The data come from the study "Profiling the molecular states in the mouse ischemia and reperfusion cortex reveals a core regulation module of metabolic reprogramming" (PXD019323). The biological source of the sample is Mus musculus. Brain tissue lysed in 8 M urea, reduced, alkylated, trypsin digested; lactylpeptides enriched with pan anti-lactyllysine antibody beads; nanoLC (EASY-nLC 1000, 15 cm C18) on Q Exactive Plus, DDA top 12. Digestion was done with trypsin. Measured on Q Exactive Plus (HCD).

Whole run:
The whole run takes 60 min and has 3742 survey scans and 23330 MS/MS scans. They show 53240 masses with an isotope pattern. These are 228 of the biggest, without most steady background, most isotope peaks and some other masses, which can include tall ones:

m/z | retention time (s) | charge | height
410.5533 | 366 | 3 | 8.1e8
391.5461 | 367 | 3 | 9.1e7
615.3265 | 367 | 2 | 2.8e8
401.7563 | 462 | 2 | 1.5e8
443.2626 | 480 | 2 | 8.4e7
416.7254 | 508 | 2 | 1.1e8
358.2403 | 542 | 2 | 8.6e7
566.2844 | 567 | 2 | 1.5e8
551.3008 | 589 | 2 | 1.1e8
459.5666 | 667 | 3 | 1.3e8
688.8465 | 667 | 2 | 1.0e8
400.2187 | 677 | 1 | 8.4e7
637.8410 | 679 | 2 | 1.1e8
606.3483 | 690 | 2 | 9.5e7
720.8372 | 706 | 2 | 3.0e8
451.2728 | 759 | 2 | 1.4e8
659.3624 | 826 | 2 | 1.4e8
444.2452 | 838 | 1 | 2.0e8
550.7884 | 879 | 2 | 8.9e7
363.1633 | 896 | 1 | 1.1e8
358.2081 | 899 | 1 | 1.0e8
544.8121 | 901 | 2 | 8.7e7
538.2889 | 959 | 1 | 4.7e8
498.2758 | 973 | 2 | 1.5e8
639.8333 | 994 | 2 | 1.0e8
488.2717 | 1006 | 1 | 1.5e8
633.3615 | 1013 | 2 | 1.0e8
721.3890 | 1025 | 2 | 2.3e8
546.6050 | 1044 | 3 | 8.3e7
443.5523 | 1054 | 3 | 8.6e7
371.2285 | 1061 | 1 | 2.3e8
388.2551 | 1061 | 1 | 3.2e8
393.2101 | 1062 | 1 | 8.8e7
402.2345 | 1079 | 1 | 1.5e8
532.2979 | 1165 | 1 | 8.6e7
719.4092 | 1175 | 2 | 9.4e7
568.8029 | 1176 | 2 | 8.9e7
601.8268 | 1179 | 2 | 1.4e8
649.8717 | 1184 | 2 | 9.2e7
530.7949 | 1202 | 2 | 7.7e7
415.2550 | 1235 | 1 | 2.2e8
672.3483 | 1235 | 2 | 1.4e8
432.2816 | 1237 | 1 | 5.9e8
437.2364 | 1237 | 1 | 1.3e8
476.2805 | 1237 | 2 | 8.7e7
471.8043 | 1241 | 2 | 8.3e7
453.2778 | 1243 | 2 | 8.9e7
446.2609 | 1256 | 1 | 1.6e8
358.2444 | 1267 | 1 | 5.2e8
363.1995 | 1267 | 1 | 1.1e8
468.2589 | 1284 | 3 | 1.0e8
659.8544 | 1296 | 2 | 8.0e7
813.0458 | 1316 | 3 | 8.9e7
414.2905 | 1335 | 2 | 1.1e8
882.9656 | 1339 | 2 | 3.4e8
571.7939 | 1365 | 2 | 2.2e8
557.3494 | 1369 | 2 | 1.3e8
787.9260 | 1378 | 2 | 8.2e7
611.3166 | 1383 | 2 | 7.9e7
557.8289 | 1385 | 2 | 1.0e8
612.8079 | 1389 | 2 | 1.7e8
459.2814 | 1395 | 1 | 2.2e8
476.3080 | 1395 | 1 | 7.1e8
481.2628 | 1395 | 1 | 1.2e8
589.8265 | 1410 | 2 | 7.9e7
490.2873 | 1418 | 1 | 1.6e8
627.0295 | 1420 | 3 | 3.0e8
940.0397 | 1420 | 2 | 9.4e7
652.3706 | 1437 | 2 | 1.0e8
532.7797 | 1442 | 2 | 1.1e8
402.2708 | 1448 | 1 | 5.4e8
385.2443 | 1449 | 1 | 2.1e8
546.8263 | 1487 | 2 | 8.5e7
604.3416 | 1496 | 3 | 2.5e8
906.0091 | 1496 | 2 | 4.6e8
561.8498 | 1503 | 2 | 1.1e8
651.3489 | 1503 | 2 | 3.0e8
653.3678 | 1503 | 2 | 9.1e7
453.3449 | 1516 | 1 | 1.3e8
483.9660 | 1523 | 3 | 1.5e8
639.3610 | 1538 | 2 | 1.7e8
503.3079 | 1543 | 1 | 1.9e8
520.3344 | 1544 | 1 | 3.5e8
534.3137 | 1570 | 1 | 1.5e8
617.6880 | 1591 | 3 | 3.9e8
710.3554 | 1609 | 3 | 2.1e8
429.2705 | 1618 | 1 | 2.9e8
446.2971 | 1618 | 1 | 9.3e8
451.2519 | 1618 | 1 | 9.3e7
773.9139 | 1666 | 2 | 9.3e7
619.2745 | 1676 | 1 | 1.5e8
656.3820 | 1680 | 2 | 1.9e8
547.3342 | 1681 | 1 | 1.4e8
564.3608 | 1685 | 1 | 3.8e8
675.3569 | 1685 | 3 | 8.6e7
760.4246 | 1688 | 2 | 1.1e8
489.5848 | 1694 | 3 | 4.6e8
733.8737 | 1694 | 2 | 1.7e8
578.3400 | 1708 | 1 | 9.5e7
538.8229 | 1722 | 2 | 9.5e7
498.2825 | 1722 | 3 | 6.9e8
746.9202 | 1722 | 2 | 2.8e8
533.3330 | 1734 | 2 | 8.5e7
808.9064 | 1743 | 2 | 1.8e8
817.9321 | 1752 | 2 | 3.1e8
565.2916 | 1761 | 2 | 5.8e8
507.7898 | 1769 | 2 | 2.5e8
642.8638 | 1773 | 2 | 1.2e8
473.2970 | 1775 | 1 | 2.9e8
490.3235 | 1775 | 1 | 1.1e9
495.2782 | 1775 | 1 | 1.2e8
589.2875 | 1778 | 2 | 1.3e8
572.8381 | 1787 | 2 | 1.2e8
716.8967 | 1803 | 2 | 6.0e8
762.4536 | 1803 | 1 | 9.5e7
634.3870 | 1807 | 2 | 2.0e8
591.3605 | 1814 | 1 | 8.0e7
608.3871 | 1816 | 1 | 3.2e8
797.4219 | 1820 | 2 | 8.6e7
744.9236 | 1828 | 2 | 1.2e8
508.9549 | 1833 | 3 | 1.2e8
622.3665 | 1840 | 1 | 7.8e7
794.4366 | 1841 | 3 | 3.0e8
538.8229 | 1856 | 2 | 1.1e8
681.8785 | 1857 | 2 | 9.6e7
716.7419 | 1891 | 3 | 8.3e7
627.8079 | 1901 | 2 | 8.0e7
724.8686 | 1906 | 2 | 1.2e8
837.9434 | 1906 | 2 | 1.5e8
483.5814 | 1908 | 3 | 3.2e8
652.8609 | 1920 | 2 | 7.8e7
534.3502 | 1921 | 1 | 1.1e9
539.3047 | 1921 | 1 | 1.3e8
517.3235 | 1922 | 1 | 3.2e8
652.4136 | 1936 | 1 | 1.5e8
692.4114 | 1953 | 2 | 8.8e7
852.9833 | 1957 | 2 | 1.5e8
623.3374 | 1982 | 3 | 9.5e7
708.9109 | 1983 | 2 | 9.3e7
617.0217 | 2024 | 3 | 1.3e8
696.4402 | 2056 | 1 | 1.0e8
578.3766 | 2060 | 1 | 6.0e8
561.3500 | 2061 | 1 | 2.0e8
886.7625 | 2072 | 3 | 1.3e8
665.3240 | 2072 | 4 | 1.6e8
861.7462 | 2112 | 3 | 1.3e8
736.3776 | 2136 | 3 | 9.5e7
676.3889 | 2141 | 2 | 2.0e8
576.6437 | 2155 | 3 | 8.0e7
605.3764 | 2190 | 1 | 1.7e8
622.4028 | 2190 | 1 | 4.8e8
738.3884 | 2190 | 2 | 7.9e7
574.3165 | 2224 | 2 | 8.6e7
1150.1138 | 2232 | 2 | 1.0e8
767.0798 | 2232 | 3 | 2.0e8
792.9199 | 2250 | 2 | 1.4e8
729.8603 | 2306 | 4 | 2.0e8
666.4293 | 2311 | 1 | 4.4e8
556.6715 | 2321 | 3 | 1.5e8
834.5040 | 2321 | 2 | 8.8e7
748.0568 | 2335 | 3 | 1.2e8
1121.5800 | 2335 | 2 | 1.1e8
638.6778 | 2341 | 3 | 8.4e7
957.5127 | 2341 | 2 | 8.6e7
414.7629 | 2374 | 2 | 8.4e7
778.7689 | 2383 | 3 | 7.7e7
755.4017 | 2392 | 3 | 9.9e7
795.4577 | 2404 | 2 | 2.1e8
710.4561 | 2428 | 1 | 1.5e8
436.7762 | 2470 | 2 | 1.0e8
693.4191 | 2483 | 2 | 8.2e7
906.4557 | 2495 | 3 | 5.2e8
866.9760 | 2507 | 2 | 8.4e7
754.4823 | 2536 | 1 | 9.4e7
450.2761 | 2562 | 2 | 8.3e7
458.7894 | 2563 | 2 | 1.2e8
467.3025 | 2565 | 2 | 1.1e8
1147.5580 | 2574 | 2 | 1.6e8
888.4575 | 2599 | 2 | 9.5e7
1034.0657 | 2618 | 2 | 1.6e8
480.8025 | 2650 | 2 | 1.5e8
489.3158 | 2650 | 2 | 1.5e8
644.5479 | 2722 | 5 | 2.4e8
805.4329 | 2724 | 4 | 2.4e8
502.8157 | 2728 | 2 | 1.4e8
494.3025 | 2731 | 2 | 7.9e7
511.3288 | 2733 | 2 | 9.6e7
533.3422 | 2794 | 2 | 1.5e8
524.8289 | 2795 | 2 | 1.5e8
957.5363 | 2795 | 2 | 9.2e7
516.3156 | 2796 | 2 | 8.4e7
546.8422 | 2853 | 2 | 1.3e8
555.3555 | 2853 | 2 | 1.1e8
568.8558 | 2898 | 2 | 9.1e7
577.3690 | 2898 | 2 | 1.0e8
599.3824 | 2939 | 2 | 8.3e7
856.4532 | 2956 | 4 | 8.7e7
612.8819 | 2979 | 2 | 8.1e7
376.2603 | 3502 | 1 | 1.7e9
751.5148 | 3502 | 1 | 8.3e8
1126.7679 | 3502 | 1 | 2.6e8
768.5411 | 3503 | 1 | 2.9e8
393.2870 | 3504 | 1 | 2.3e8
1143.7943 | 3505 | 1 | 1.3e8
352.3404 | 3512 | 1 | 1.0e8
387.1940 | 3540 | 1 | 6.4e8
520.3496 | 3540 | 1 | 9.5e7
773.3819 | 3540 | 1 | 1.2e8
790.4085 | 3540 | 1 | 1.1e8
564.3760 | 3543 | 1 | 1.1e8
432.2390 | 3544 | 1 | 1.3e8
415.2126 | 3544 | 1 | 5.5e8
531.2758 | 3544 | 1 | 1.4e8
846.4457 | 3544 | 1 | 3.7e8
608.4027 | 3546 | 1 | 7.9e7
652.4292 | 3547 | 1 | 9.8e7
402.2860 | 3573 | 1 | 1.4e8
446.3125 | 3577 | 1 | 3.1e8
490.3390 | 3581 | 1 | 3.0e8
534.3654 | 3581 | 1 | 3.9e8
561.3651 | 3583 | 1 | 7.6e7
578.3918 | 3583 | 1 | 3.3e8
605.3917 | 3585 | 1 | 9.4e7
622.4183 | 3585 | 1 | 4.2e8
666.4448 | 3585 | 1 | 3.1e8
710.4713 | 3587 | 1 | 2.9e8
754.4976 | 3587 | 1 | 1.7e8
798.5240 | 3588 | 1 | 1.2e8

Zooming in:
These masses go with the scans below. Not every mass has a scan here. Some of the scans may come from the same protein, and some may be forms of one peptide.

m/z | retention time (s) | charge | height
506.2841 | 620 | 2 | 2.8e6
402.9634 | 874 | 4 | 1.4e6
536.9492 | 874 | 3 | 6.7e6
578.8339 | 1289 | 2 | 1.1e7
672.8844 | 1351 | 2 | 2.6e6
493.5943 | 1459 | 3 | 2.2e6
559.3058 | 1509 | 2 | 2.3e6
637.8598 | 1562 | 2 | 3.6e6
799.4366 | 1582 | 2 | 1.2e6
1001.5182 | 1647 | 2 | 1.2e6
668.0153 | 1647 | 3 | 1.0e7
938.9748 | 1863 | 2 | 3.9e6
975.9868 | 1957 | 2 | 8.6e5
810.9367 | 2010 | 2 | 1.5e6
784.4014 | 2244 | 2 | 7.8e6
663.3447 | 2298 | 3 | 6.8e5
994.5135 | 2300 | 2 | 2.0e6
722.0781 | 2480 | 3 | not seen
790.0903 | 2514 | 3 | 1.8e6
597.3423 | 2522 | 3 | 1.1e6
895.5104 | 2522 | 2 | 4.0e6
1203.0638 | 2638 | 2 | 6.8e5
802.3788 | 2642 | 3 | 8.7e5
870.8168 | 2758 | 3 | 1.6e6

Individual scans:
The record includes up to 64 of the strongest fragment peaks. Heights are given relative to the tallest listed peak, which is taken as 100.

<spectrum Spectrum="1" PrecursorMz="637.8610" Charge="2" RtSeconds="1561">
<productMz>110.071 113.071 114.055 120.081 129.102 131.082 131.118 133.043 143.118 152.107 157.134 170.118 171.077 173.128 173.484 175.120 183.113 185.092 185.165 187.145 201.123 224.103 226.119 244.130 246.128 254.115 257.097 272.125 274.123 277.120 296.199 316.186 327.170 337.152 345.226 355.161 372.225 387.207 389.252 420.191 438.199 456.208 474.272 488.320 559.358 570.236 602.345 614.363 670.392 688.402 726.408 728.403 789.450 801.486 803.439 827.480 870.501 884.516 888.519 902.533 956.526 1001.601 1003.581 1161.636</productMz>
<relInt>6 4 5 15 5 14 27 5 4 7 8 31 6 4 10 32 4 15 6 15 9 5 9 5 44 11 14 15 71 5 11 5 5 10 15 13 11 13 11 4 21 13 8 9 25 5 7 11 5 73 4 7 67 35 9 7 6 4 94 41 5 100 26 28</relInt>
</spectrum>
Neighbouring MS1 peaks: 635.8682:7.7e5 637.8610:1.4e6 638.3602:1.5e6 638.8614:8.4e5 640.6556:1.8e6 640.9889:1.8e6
Match: IC[+57.0215]IVTK[+86.0368]EGIR [very likely]
Protein: Proteasome subunit beta type-1 (Psmb1, O09061)
Matched peaks: 1001.601 y8 | 888.519 y7 | 688.402 y5 | 274.123 b2 | 789.450 y6 | 246.128 a2 | 175.120 y1 | 1161.636 y9 | 345.226 y3 | 387.207 b3 | 201.123 VT internal | 474.272 y4 | 870.501 y7-18 | 670.392 y5-18 | 316.186 TK[+86.0368] internal | 133.043 immonium C(cam) | 173.128 VT-28 internal | 183.113 VT-18 internal

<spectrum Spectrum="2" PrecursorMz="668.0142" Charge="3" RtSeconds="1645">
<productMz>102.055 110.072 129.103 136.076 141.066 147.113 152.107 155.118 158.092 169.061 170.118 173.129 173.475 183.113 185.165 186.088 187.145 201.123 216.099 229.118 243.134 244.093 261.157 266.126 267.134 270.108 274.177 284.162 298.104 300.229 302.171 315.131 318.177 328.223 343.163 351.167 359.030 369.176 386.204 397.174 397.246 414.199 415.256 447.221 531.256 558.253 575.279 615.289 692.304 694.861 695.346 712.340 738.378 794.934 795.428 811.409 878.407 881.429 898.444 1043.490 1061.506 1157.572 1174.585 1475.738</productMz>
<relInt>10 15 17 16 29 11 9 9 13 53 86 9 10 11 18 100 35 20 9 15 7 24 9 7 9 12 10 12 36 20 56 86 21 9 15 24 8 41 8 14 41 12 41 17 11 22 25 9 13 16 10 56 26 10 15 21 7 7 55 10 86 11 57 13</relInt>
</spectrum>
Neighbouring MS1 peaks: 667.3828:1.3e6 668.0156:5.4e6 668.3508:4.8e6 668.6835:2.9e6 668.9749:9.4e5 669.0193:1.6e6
Match: ANEVISK[+86.0368]LYSVHQEGNK [very likely]
Protein: T-complex protein 1 subunit theta (Cct8, P42932)
Matched peaks: 186.088 b2 | 315.131 b3 | 1061.506 y9 | 1174.585 y10 | 712.340 y6 | 302.171 SK[+86.0368] internal | 898.444 y8 | 169.061 b2-17 | 397.246 ISK[+86.0368]-18 internal | 415.256 ISK[+86.0368] internal | 298.104 b3-17 | 738.378 y12^2+ | 575.279 y5 | 244.093 NE internal | 558.253 y5-17 | 811.409 y7 | 318.177 y3 | 201.123 IS internal | 300.229 K[+86.0368]L-28 internal | 129.103 y1-18 | 447.221 y4 | 694.861 y11^2+ | 136.076 immonium Y | 110.072 immonium H | 795.428 y13^2+ 13C | 229.118 EV internal | 343.163 NEV internal | 397.174 b4-17 | 1475.738 y12 | 158.092 a2 | 284.162 SK[+86.0368]-18 internal | 414.199 b4 | 531.256 y9^2+ | 183.113 IS-18 internal | 1157.572 y10-17 | 147.113 y1 | 1043.490 y9-18 | 794.934 y13^2+ | 102.055 immonium E | 274.177 SK[+86.0368]-28 internal | 261.157 y2 | 328.223 K[+86.0368]L internal | 216.099 NE-28 internal | 173.129 IS-28 internal | 386.204 a4 | 266.126 HQ internal

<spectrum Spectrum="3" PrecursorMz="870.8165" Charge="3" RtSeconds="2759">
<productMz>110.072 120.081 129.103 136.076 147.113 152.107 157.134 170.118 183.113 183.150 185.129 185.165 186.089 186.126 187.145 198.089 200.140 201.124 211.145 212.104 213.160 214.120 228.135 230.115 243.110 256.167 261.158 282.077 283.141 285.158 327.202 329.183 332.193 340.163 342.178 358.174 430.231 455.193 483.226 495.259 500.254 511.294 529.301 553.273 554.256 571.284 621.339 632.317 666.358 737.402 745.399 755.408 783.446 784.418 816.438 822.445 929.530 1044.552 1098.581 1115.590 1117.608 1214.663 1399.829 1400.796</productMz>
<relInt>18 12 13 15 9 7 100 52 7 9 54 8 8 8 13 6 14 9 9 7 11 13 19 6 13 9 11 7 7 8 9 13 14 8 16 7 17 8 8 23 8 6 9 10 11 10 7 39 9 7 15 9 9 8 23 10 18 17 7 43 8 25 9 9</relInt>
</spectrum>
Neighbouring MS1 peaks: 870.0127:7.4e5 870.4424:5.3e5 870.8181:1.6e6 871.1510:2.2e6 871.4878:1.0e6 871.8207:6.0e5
Match: AIAGTGANVIVTGGK[+86.0368]VADIALHYANK [very likely]
Protein: T-complex protein 1 subunit theta (Cct8, P42932)
Matched peaks: 157.134 a2 | 185.129 b2 | 1115.590 y10 | 632.317 y5 | 1214.663 y11 | 495.259 y4 | 816.438 y7 | 110.072 immonium H | 929.530 y8 | 1044.552 y9 | 430.231 TGGK[+86.0368] internal | 342.178 GANV internal | 745.399 y6 | 136.076 immonium Y | 332.193 y3 | 129.103 y1-18 | 329.183 GGK[+86.0368] internal | 243.110 GAN internal | 214.120 NV internal | 213.160 VI internal | 261.158 y2 | 822.445 y15^2+ | 327.202 NVI internal | 755.408 b9 | 147.113 y1 | 201.124 VT internal | 256.167 b3 | 185.165 VI-28 internal | 285.158 ANV internal | 186.126 NV-28 internal | 186.089 AN internal | 212.104 AGT-18 internal | 737.402 b9-18 | 183.113 VT-18 internal | 230.115 AGT internal

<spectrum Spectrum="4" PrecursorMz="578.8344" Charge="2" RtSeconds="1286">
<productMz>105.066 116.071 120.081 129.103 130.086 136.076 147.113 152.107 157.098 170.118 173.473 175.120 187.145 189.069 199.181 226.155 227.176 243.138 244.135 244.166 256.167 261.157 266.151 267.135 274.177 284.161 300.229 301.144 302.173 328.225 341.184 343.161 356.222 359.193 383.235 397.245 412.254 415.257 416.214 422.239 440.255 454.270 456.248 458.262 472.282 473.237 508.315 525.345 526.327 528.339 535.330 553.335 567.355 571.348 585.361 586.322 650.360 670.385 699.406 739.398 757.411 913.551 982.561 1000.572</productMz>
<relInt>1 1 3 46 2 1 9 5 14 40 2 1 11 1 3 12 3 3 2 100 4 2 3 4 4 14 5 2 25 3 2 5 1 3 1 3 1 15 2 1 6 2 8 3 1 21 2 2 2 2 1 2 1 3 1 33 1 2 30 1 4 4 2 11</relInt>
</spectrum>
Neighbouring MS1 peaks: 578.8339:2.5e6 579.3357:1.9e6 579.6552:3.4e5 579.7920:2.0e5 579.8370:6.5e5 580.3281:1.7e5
Match: GVSK[+86.0368]ILGGDPK [very likely]
Protein: WD repeat-containing protein 1 (Wdr1, O88342)
Matched peaks: 244.166 y2 | 129.103 a2 | 586.322 y6 | 699.406 y7 | 302.173 SK[+86.0368] internal | 473.237 y5 | 415.257 SK[+86.0368]I internal | 284.161 SK[+86.0368]-18 internal | 157.098 b2 | 226.155 y2-18 | 1000.572 y9 | 147.113 y1 | 440.255 b4-18 | 300.229 K[+86.0368]I-28 internal | 343.161 LGGD internal | 274.177 SK[+86.0368]-28 internal | 227.176 IL internal | 571.348 b5 | 328.225 K[+86.0368]I internal | 397.245 SK[+86.0368]I-18 internal | 458.262 b4 | 199.181 IL-28 internal | 359.193 y3 | 416.214 y4 | 130.086 y1-17 | 553.335 b5-18 | 341.184 y3-18 | 528.339 SK[+86.0368]IL internal | 982.561 y9-18

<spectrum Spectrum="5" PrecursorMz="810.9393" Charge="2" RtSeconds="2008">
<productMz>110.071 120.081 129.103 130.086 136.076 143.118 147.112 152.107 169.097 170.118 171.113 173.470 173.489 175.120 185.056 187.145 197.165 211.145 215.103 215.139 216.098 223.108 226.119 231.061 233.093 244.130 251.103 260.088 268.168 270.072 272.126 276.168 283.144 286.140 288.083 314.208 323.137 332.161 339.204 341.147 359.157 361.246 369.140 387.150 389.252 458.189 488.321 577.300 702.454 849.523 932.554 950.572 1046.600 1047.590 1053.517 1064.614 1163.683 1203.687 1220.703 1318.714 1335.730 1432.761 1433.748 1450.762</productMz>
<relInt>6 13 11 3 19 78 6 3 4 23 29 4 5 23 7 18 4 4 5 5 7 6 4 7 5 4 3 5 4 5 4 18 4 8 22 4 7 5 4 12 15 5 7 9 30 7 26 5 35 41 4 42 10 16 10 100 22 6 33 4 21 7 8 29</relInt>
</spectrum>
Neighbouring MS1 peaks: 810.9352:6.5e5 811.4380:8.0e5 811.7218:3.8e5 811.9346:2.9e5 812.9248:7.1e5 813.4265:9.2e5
Match: AVDDGVNTFK[+86.0368]VLTR [very likely]
Protein: T-complex protein 1 subunit theta (Cct8, P42932)
Matched peaks: 1064.614 y8 | 143.118 a2 | 950.572 y7 | 849.523 y6 | 702.454 y5 | 1220.703 y10 | 389.252 y3 | 1450.762 y12 | 171.113 b2 | 488.321 y4 | 175.120 y1 | 1163.683 y9 | 288.083 DDG internal | 1335.730 y11 | 276.168 y2 | 187.145 LT-28 internal | 1047.590 y8-17 | 120.081 immonium F | 1046.600 y8-18 | 387.150 VDDG internal | 286.140 b3 | 458.189 b5 | 1432.761 y12-18 | 231.061 DD internal | 216.098 NT internal | 1203.687 y10-17 | 215.103 VD internal | 577.300 NTFK[+86.0368] internal | 215.139 LT internal | 272.126 DGV internal | 1318.714 y11-17 | 932.554 y7-18 | 314.208 K[+86.0368]V internal

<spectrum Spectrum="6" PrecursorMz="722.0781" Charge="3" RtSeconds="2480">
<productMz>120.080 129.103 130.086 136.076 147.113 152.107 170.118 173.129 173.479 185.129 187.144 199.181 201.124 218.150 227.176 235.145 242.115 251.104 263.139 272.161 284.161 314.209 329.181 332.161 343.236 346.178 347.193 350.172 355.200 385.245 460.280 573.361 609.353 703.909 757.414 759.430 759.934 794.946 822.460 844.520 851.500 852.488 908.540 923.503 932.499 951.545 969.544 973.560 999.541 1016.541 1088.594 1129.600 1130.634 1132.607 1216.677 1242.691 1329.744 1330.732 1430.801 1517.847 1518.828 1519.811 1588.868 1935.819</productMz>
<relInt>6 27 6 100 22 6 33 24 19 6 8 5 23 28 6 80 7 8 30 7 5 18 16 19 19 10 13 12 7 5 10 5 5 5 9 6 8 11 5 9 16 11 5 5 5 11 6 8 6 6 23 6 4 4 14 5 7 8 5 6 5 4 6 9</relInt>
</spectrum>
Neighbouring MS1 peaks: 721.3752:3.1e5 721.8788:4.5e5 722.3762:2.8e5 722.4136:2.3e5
Match: VYSILASTLKDEGK[+86.0368]LLEAK [very likely]
Protein: WD repeat-containing protein 1 (Wdr1, O88342)
Matched peaks: 136.076 immonium Y | 235.145 a2 | 263.139 b2 | 218.150 y2 | 129.103 y1-18 | 1088.594 y9 | 201.124 y2-17 | 147.113 y1 | 343.236 TLK internal | 332.161 b3-18 | 314.209 SIL internal | 329.181 y3-18 | 1216.677 y10 | 347.193 y3 | 350.172 b3 | 951.545 y17^2+ | 794.946 y14^2+ | 460.280 y4 | 844.520 y7 | 759.934 y13^2+ 13C | 251.104 YS internal | 973.560 y8 | 272.161 GK[+86.0368] internal | 185.129 LA internal | 227.176 IL internal | 1588.868 y14 | 1517.847 y13 | 130.086 y1-17 | 759.430 y13^2+ | 385.245 y6-18^2+ | 573.361 y5 | 1430.801 y12 | 199.181 IL-28 internal

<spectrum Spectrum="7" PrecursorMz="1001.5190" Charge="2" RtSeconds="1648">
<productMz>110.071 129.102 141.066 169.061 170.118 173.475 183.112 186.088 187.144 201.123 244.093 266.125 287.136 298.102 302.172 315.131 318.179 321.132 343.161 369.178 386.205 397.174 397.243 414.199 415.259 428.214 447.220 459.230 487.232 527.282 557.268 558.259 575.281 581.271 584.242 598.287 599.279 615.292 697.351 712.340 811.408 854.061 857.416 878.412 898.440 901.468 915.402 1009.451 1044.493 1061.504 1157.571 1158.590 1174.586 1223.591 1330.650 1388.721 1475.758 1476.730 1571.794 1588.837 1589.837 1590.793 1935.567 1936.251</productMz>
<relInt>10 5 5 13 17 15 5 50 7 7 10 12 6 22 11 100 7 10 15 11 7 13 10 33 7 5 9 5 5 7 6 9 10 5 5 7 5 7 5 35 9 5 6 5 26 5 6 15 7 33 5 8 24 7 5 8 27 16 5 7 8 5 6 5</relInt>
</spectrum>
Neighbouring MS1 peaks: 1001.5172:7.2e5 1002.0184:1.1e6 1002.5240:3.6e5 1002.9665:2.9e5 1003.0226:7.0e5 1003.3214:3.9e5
The same neutral mass as scan 2, at another charge and at about the same time. Shared peaks include that scan's y4, y5, y6, y7, y8, y9, y10 and y12.
Match: ANEVISK[+86.0368]LYSVHQEGNK [very likely]
Protein: T-complex protein 1 subunit theta (Cct8, P42932)
Matched peaks: 315.131 b3 | 186.088 b2 | 712.340 y6 | 414.199 b4 | 1061.504 y9 | 1475.758 y12 | 898.440 y8 | 1174.586 y10 | 298.102 b3-17 | 343.161 NEV internal | 169.061 b2-17 | 397.174 b4-17 | 266.125 HQ internal | 302.172 SK[+86.0368] internal | 110.071 immonium H | 244.093 NE internal | 575.281 y5 | 397.243 ISK[+86.0368]-18 internal | 447.220 y4 | 558.259 y5-17 | 811.408 y7 | 1388.721 y11 | 1589.837 y13 13C | 201.123 IS internal | 415.259 ISK[+86.0368] internal | 318.179 y3 | 1588.837 y13 | 386.205 a4 | 527.282 b5 | 557.268 y5-18 | 287.136 a3 | 487.232 YSVH internal | 129.102 y1-18 | 183.112 IS-18 internal | 1157.571 y10-17

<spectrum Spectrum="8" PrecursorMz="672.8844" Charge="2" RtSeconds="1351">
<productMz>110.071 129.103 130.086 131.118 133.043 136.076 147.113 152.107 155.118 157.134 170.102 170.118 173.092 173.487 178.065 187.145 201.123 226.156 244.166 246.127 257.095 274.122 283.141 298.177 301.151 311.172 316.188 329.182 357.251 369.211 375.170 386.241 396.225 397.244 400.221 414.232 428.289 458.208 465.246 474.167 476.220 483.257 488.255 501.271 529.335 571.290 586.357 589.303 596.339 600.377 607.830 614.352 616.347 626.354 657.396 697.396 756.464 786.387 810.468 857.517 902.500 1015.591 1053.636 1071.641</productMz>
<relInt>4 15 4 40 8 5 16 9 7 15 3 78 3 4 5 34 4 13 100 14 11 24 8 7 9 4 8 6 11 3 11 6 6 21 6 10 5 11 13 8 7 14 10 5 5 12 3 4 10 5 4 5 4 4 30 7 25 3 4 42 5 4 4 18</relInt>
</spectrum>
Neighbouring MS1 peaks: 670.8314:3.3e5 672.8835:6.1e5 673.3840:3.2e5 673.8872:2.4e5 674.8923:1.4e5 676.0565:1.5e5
Match: LC[+57.0215]K[+86.0368]TVGATALPK [very likely]
Protein: T-complex protein 1 subunit theta (Cct8, P42932)
Matched peaks: 244.166 y2 | 857.517 y9 | 657.396 y7 | 756.464 y8 | 274.122 b2 | 1071.641 y10 | 147.113 y1 | 129.103 y1-18 | 246.127 a2 | 226.156 y2-18 | 571.290 b4-18 | 375.170 C[+57.0215]K[+86.0368] internal | 458.208 C[+57.0215]K[+86.0368]T-18 internal | 357.251 y3 | 488.255 b3 | 301.151 GATA internal | 133.043 immonium C(cam) | 316.188 K[+86.0368]T internal | 298.177 K[+86.0368]T-18 internal | 476.220 C[+57.0215]K[+86.0368]T internal | 329.182 TVGA internal | 529.335 y5 | 428.289 y4 | 600.377 y6 | 589.303 b4 | 201.123 TV internal | 616.347 y11^2+ | 607.830 y11-17^2+ | 1053.636 y10-18 | 130.086 y1-17 | 173.092 AT internal

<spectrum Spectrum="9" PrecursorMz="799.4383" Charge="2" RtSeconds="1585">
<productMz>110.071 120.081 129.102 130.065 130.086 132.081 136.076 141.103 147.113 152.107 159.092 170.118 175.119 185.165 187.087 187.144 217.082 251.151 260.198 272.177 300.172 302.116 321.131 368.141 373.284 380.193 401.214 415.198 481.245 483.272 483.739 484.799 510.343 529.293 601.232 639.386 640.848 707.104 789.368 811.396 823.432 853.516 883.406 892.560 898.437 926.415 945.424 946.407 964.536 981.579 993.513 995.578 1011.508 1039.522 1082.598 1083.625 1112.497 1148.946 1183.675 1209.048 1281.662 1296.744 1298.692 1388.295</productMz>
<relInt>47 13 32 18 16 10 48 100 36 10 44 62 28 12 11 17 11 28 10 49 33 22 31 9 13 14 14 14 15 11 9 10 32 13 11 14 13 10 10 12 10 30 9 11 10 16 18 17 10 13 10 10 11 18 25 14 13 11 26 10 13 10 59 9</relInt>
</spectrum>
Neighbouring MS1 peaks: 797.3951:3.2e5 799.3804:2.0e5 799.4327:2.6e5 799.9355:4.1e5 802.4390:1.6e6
Match: IWDTTQK[+86.0368]EHLLK [very likely]
Protein: WD repeat-containing protein 1 (Wdr1, O88342)
Matched peaks: 1298.692 y10 | 272.177 a2 | 110.071 immonium H | 159.092 immonium W | 147.113 y1 | 300.172 b2 | 129.102 y1-18 | 510.343 y4 | 853.516 y6 | 1183.675 y9 | 130.086 y1-17 | 481.245 K[+86.0368]EH internal | 380.193 EHL internal | 415.198 b3 | 639.386 y5 | 373.284 y3 | 1281.662 y10-17 | 981.579 y7 | 640.848 y10-18^2+ | 260.198 y2

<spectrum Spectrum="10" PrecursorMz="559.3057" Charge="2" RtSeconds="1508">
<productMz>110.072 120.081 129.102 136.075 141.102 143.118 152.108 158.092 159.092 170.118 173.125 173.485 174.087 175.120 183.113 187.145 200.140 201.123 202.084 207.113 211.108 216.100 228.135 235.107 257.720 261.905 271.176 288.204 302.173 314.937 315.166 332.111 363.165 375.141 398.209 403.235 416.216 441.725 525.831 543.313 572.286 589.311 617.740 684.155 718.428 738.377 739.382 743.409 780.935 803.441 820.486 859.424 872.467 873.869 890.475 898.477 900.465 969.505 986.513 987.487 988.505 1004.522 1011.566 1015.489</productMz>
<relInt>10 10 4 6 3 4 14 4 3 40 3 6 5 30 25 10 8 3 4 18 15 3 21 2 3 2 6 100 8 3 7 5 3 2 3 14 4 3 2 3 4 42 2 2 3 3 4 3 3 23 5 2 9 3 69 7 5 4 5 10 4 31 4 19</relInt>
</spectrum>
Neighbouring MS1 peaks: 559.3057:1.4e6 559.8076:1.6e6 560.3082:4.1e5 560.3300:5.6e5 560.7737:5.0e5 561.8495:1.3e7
Match: LNSK[+86.0368]WDLR [very likely]
Protein: T-complex protein 1 subunit theta (Cct8, P42932)
Matched peaks: 288.204 y2 | 890.475 y6 | 589.311 y4 | 1004.522 y7 | 175.120 y1 | 803.441 y5 | 228.135 b2 | 211.108 b2-17 | 403.235 y3 | 987.487 y7-17 | 872.467 y6-18 | 200.140 a2 | 302.173 SK[+86.0368] internal | 315.166 b3 | 271.176 y2-17 | 986.513 y7-18 | 174.087 NS-28 internal | 572.286 y4-17 | 202.084 NS internal | 158.092 y1-17 | 416.216 NSK[+86.0368] internal | 159.092 immonium W

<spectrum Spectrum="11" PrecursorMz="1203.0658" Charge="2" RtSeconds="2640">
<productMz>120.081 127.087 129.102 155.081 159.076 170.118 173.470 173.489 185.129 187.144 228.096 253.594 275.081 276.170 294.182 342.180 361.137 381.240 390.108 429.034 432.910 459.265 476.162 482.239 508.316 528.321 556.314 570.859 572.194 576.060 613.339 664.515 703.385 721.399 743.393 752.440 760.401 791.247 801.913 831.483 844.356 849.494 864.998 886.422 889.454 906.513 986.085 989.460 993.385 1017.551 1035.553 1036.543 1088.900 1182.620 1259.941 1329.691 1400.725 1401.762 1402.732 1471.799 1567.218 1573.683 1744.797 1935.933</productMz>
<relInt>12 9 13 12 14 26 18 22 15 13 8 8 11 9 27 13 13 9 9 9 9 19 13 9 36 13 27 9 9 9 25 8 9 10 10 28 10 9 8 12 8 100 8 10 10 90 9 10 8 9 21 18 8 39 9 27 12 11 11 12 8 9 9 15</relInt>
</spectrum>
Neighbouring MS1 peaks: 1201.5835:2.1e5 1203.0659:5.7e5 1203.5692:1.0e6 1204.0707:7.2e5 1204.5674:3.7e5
Match: LATGSDDNC[+57.0215]AAFFEGPPFK[+86.0368]FK [very likely]
Protein: WD repeat-containing protein 1 (Wdr1, O88342)
Matched peaks: 849.494 y6 | 906.513 y7 | 1182.620 y9 | 508.316 y3 | 752.440 y5 | 556.314 PPFK[+86.0368] internal | 294.182 y2 | 1329.691 y10 | 1035.553 y8 | 459.265 PFK[+86.0368] internal | 185.129 b2 | 159.076 TG internal | 342.180 PPF internal | 361.137 TGSD internal | 129.102 y1-18 | 1400.725 y11 | 155.081 GP internal | 120.081 immonium F | 275.081 NC[+57.0215] internal | 390.108 DNC[+57.0215] internal | 703.385 PPFK[+86.0368]F internal | 127.087 GP-28 internal | 1017.551 y8-18 | 276.170 y2-18

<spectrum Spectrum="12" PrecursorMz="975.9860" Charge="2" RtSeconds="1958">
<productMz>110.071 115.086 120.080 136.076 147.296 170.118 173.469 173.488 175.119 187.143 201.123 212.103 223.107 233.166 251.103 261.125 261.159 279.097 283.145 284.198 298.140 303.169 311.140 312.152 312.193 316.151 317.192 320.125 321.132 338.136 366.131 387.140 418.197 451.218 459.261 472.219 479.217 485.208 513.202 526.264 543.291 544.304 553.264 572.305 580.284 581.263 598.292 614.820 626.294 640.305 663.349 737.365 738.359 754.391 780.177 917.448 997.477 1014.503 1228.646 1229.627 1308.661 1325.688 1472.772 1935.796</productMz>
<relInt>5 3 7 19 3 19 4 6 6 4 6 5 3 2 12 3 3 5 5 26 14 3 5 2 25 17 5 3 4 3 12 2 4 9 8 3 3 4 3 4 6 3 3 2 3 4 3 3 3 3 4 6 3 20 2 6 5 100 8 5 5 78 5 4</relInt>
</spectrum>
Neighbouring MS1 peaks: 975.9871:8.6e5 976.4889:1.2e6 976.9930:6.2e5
Match: LSDYFPK[+86.0368]PYPNPEAAR [very likely]
Protein: Cytochrome c1, heme protein, mitochondrial (Cyc1, Q9D0M3)
Matched peaks: 1014.503 y9 | 1325.688 y11 | 284.198 PK[+86.0368]-28 internal | 312.193 PK[+86.0368] internal | 754.391 y7 | 136.076 immonium Y | 316.151 b3 | 298.140 b3-18 | 366.131 SDY internal | 251.103 DY-28 internal | 451.218 a4 | 1228.646 y10 | 459.261 FPK[+86.0368] internal | 120.080 immonium F | 917.448 y8 | 543.291 y5 | 175.119 y1 | 737.365 y7-17 | 201.123 b2 | 997.477 y9-17 | 1472.772 y12 | 1308.661 y11-17 | 279.097 DY internal | 317.192 y3 | 311.140 YF internal | 283.145 YF-28 internal | 212.103 PN internal | 526.264 y5-17 | 663.349 y11^2+ | 513.202 SDYF internal | 640.305 y6-17 | 626.294 b5 | 598.292 a5 | 614.820 y10^2+ | 479.217 b4 | 472.219 PYPN internal | 261.125 PY internal | 572.305 PK[+86.0368]PY internal

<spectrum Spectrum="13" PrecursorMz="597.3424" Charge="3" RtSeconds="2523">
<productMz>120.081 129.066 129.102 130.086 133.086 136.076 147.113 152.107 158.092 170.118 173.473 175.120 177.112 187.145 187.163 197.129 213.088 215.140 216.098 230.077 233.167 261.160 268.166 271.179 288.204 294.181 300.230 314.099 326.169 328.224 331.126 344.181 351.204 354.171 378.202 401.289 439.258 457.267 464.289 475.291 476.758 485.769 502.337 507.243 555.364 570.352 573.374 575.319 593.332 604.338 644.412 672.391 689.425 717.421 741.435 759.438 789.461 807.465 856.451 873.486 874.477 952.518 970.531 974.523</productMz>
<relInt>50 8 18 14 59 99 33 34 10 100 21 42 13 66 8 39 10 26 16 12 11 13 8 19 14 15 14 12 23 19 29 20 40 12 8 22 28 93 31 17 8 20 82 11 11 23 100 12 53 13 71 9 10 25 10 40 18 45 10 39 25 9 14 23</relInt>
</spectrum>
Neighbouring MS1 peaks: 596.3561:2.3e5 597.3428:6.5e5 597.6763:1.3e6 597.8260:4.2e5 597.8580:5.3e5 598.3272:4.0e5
Match: LEK[+86.0368]LFVTNDAATILR [very likely]
Protein: T-complex protein 1 subunit theta (Cct8, P42932)
Matched peaks: 573.374 y5 | 457.267 b3 | 502.337 y4 | 644.412 y6 | 120.081 immonium F | 175.120 y1 | 759.438 y7 | 873.486 y8 | 331.126 TND internal | 439.258 b3-18 | 215.140 a2 | 717.421 b5 | 974.523 y9 | 570.352 b4 | 401.289 y3 | 344.181 EK[+86.0368] internal | 271.179 y2-17 | 328.224 K[+86.0368]L internal | 475.291 K[+86.0368]LF internal | 216.098 TN internal | 300.230 K[+86.0368]L-28 internal | 288.204 y2 | 261.160 LF internal | 604.338 EK[+86.0368]LF internal | 230.077 ND internal | 233.167 LF-28 internal | 555.364 y5-18 | 689.425 a5 | 856.451 y8-17 | 158.092 y1-17 | 741.435 y7-18

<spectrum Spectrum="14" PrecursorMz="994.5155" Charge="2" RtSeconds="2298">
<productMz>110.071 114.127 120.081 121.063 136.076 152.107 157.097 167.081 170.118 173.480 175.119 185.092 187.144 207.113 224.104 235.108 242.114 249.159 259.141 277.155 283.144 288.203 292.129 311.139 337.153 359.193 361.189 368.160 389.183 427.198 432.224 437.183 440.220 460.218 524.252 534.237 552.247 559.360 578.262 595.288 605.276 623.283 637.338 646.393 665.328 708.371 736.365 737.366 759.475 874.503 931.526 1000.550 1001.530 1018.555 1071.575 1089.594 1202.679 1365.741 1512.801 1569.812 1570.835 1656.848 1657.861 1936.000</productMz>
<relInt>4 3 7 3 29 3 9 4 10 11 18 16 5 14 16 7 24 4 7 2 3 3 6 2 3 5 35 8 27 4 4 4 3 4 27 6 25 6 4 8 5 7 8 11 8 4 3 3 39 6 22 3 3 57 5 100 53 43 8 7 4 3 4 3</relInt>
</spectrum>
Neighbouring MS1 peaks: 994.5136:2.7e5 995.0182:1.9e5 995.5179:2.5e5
Match: YAPSGFYIASGDISGK[+86.0368]LR [very likely]
Protein: WD repeat-containing protein 1 (Wdr1, O88342)
Matched peaks: 1089.594 y10 | 1018.555 y9 | 1202.679 y11 | 1365.741 y12 | 759.475 y6 | 136.076 immonium Y | 389.183 PSGF internal | 552.247 PSGFY internal | 242.114 PSG internal | 931.526 y8 | 175.119 y1 | 185.092 PS internal | 224.104 PSG-18 internal | 207.113 a2 | 646.393 y5 | 157.097 PS-28 internal | 595.288 a6 | 665.328 PSGFYI internal | 1512.801 y13 | 368.160 GFY internal | 623.283 b6 | 120.081 immonium F | 235.108 b2 | 874.503 y7 | 292.129 SGF internal | 559.360 y4 | 359.193 SGK[+86.0368] internal | 1071.575 y10-18 | 605.276 b6-18 | 249.159 YI-28 internal | 1657.861 y15 13C | 167.081 PS-18 internal | 1656.848 y15 | 288.203 y2 | 283.144 FY-28 internal | 1000.550 y9-18 | 1001.530 y9-17 | 277.155 YI internal | 311.139 FY internal

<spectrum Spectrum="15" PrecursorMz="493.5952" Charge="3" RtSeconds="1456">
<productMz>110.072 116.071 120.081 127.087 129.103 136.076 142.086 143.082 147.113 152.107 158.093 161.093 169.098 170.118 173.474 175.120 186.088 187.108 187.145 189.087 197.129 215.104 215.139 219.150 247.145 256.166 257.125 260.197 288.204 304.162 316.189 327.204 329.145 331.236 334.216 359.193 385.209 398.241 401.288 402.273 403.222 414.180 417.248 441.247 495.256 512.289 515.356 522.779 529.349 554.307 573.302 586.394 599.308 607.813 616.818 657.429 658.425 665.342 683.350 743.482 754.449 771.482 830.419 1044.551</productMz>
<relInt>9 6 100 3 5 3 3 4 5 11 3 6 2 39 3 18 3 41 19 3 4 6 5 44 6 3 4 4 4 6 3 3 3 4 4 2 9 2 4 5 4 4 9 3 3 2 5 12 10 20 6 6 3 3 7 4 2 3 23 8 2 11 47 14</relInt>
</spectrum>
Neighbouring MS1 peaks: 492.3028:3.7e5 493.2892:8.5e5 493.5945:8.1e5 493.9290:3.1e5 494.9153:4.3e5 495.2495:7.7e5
Match: FVSTK[+86.0368]FEHLER [very likely]
Protein: Trafficking protein particle complex subunit 11 (Trappc11, B2RXC1)
Matched peaks: 120.081 immonium F | 830.419 y6 | 219.150 a2 | 187.108 VS internal | 683.350 y5 | 554.307 y4 | 175.120 y1 | 1044.551 y7 | 522.779 y7^2+ | 385.209 STK[+86.0368]-18 internal | 417.248 y3 | 110.072 immonium H | 616.818 y9^2+ | 247.145 b2 | 573.302 y8^2+ | 304.162 y2 | 161.093 ST-28 internal | 403.222 STK[+86.0368] internal | 414.180 FEH internal | 607.813 y9-18^2+ | 158.093 y1-17 | 316.189 TK[+86.0368] internal | 189.087 ST internal | 665.342 y5-18 | 169.098 VS-18 internal

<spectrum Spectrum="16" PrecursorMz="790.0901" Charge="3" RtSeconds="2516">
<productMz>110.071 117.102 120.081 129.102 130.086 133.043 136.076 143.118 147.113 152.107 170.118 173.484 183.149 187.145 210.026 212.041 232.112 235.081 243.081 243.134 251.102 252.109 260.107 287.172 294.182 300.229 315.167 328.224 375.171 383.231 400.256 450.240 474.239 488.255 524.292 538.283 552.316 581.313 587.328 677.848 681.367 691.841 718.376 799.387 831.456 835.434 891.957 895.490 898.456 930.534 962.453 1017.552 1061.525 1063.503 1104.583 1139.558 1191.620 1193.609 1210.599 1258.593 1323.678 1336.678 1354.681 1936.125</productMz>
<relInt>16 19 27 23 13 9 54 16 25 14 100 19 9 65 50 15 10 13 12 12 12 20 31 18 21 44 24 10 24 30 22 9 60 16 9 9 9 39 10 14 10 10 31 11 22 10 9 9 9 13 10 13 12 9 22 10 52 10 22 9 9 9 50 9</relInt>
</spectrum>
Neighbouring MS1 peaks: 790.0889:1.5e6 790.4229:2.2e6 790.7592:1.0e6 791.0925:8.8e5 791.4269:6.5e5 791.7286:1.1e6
Match: VC[+57.0215]K[+86.0368]ILGSGIYSSSVLHGMVFK [very likely]
Protein: T-complex protein 1 subunit theta (Cct8, P42932)
Matched peaks: 474.239 b3 | 136.076 immonium Y | 1191.620 y11 | 1354.681 y12 | 300.229 K[+86.0368]I-28 internal | 581.313 y5 | 260.107 b2 | 718.376 y6 | 120.081 immonium F | 147.113 y1 | 315.167 LGSG internal | 375.171 C[+57.0215]K[+86.0368] internal | 129.102 y1-18 | 831.456 y7 | 1104.583 y10 | 294.182 y2 | 110.071 immonium H | 488.255 C[+57.0215]K[+86.0368]I internal | 677.848 y12^2+ | 1017.552 y9 | 930.534 y8 | 130.086 y1-17 | 251.102 YS internal | 587.328 b4 | 232.112 a2 | 328.224 K[+86.0368]I internal | 524.292 y4 | 1336.678 y12-18 | 133.043 immonium C(cam)

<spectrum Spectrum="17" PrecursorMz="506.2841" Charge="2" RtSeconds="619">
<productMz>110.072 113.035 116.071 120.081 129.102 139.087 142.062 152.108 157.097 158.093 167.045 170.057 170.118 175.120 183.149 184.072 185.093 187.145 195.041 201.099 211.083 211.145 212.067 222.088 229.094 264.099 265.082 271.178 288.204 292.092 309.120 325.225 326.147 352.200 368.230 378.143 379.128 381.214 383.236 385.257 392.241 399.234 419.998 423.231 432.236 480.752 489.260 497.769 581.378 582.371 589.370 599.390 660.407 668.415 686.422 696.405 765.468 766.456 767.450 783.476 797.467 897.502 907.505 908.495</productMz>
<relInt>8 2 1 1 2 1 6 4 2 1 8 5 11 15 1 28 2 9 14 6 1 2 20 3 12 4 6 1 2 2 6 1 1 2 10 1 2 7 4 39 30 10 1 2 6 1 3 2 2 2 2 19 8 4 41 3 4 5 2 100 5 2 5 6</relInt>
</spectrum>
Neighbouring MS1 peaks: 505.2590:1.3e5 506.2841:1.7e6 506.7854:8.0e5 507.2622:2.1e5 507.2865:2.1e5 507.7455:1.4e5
Match: NNPSK[+86.0368]PLR [very likely]
Protein: WD repeat-containing protein 1 (Wdr1, O88342)
Matched peaks: 783.476 y6 | 686.422 y5 | 385.257 y3 | 392.241 y6^2+ | 212.067 b2-17 | 599.390 y4 | 175.120 y1 | 229.094 b2 | 368.230 y3-17 | 309.120 b3-17 | 201.099 a2 | 765.468 y6-18 | 383.236 y6-18^2+ | 668.415 y5-18 | 185.093 PS internal | 157.097 PS-28 internal | 497.769 p-17^2+ | 211.145 PL internal | 288.204 y2 | 581.378 y4-18 | 183.149 PL-28 internal | 158.093 y1-17 | 211.083 b2-18 | 271.178 y2-17 | 326.147 b3

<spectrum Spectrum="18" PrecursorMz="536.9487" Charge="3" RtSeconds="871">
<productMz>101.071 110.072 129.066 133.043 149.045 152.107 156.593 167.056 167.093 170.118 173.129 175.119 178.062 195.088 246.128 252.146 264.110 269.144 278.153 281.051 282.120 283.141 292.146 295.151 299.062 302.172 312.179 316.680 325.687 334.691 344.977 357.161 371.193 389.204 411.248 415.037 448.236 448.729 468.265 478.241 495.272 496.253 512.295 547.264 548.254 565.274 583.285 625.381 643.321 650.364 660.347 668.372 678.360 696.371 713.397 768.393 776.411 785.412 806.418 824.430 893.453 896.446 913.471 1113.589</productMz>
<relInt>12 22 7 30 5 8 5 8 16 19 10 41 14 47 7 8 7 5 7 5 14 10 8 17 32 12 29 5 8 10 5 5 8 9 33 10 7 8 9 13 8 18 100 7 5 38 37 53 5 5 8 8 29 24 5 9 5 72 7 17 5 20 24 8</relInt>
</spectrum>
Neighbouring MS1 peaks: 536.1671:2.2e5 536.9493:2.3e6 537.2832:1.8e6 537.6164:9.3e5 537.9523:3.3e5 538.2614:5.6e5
Match: GHSK[+86.0368]SIQC[+57.0215]LTVHR [very likely]
Protein: WD repeat-containing protein 1 (Wdr1, O88342)
Matched peaks: 512.295 y4 | 785.412 y6 | 625.381 y5 | 195.088 b2 | 175.119 y1 | 565.274 b5-18 | 583.285 b5 | 411.248 y3 | 133.043 immonium C(cam) | 678.360 b6-18 | 312.179 y2 | 696.371 b6 | 913.471 y7 | 110.072 immonium H | 896.446 y7-17 | 496.253 b4 | 824.430 b7 | 295.151 y2-17 | 167.093 a2 | 282.120 b3 | 478.241 b4-18 | 101.071 immonium Q | 302.172 SK[+86.0368] internal | 283.141 b5-18^2+ | 389.204 SK[+86.0368]S internal | 1113.589 y9 | 668.372 a6 | 292.146 b5^2+ | 371.193 SK[+86.0368]S-18 internal | 495.272 y4-17 | 448.729 y7-17^2+ | 264.110 b3-18 | 806.418 b7-18 | 448.236 y7-18^2+ | 776.411 y12^2+ | 156.593 y2^2+

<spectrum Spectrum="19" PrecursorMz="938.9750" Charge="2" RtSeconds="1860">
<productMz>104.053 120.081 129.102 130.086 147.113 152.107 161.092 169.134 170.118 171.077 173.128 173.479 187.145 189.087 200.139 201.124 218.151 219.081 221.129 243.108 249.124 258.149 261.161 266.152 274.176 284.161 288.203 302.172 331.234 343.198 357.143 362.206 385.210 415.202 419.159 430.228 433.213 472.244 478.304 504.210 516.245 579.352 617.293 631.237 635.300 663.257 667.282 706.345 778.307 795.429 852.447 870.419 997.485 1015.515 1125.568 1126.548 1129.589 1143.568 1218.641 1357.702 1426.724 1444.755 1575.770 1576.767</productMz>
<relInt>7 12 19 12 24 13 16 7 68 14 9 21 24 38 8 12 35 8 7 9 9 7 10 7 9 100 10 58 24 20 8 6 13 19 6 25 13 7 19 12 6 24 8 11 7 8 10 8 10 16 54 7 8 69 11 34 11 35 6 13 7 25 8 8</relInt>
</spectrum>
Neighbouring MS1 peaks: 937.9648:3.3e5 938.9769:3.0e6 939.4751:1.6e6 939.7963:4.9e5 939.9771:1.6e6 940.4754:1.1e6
Match: TSIMSK[+86.0368]QYGSETFLAK [very likely]
Protein: T-complex protein 1 subunit theta (Cct8, P42932)
Matched peaks: 284.161 b3-18 | 1015.515 y9 | 302.172 b3 | 852.447 y8 | 189.087 b2 | 218.151 y2 | 1143.568 y10 | 1126.548 y10-17 | 430.228 SK[+86.0368]Q internal | 331.234 y3 | 579.352 y5 | 147.113 y1 | 343.198 K[+86.0368]Q internal | 129.102 y1-18 | 415.202 b4-18 | 478.304 y4 | 795.429 y7 | 161.092 a2 | 171.077 b2-18 | 1357.702 y11 | 433.213 b4 | 120.081 immonium F | 130.086 y1-17 | 201.124 y2-17 | 1125.568 y10-18 | 261.161 FL internal | 249.124 TF internal | 274.176 a3 | 219.081 MS internal | 1576.767 y13 13C | 200.139 y2-18 | 1575.770 y13 | 104.053 immonium M | 221.129 TF-28 internal | 1426.724 y12-18 | 362.206 TFL internal

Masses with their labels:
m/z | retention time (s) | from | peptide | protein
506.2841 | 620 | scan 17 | NNPSK[+86.0368]PLR | Wdr1
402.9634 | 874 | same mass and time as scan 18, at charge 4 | GHSK[+86.0368]SIQC[+57.0215]LTVHR | Wdr1
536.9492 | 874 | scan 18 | GHSK[+86.0368]SIQC[+57.0215]LTVHR | Wdr1
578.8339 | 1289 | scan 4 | GVSK[+86.0368]ILGGDPK | Wdr1
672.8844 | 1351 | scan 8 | LC[+57.0215]K[+86.0368]TVGATALPK | Cct8
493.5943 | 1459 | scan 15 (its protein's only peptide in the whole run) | FVSTK[+86.0368]FEHLER | Trappc11 (rests on one peptide)
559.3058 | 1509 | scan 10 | LNSK[+86.0368]WDLR | Cct8
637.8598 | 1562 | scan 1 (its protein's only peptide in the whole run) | IC[+57.0215]IVTK[+86.0368]EGIR | Psmb1 (rests on one peptide)
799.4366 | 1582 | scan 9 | IWDTTQK[+86.0368]EHLLK | Wdr1
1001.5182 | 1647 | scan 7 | ANEVISK[+86.0368]LYSVHQEGNK | Cct8
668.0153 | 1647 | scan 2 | ANEVISK[+86.0368]LYSVHQEGNK | Cct8
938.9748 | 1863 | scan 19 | TSIMSK[+86.0368]QYGSETFLAK | Cct8
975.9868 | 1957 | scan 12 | LSDYFPK[+86.0368]PYPNPEAAR | Cyc1
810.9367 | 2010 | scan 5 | AVDDGVNTFK[+86.0368]VLTR | Cct8
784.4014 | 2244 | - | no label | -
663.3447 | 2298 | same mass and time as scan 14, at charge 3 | YAPSGFYIASGDISGK[+86.0368]LR | Wdr1
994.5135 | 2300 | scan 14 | YAPSGFYIASGDISGK[+86.0368]LR | Wdr1
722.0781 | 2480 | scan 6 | VYSILASTLKDEGK[+86.0368]LLEAK | Wdr1
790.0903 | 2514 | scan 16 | VC[+57.0215]K[+86.0368]ILGSGIYSSSVLHGMVFK | Cct8
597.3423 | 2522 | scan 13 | LEK[+86.0368]LFVTNDAATILR | Cct8
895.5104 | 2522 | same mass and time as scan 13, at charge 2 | LEK[+86.0368]LFVTNDAATILR | Cct8
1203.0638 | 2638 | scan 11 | LATGSDDNC[+57.0215]AAFFEGPPFK[+86.0368]FK | Wdr1
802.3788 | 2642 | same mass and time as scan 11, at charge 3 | LATGSDDNC[+57.0215]AAFFEGPPFK[+86.0368]FK | Wdr1
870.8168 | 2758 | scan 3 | AIAGTGANVIVTGGK[+86.0368]VADIALHYANK | Cct8

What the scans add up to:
- Scans 2, 3, 5, 7, 8, 10, 13, 16 and 19: 8 peptides of T-complex protein 1 subunit theta (Cct8, P42932). These scans cover residues 60-74, 166-181, 204-224, 282-307, 315-322, 324-335, 391-404 and 460-476 of its 548 residues.
- Scans 4, 6, 9, 11, 14, 17 and 18: 7 peptides of WD repeat-containing protein 1 (Wdr1, O88342). These scans cover residues 18-28, 66-95, 162-182, 307-314, 318-330 and 471-489 of its 606 residues.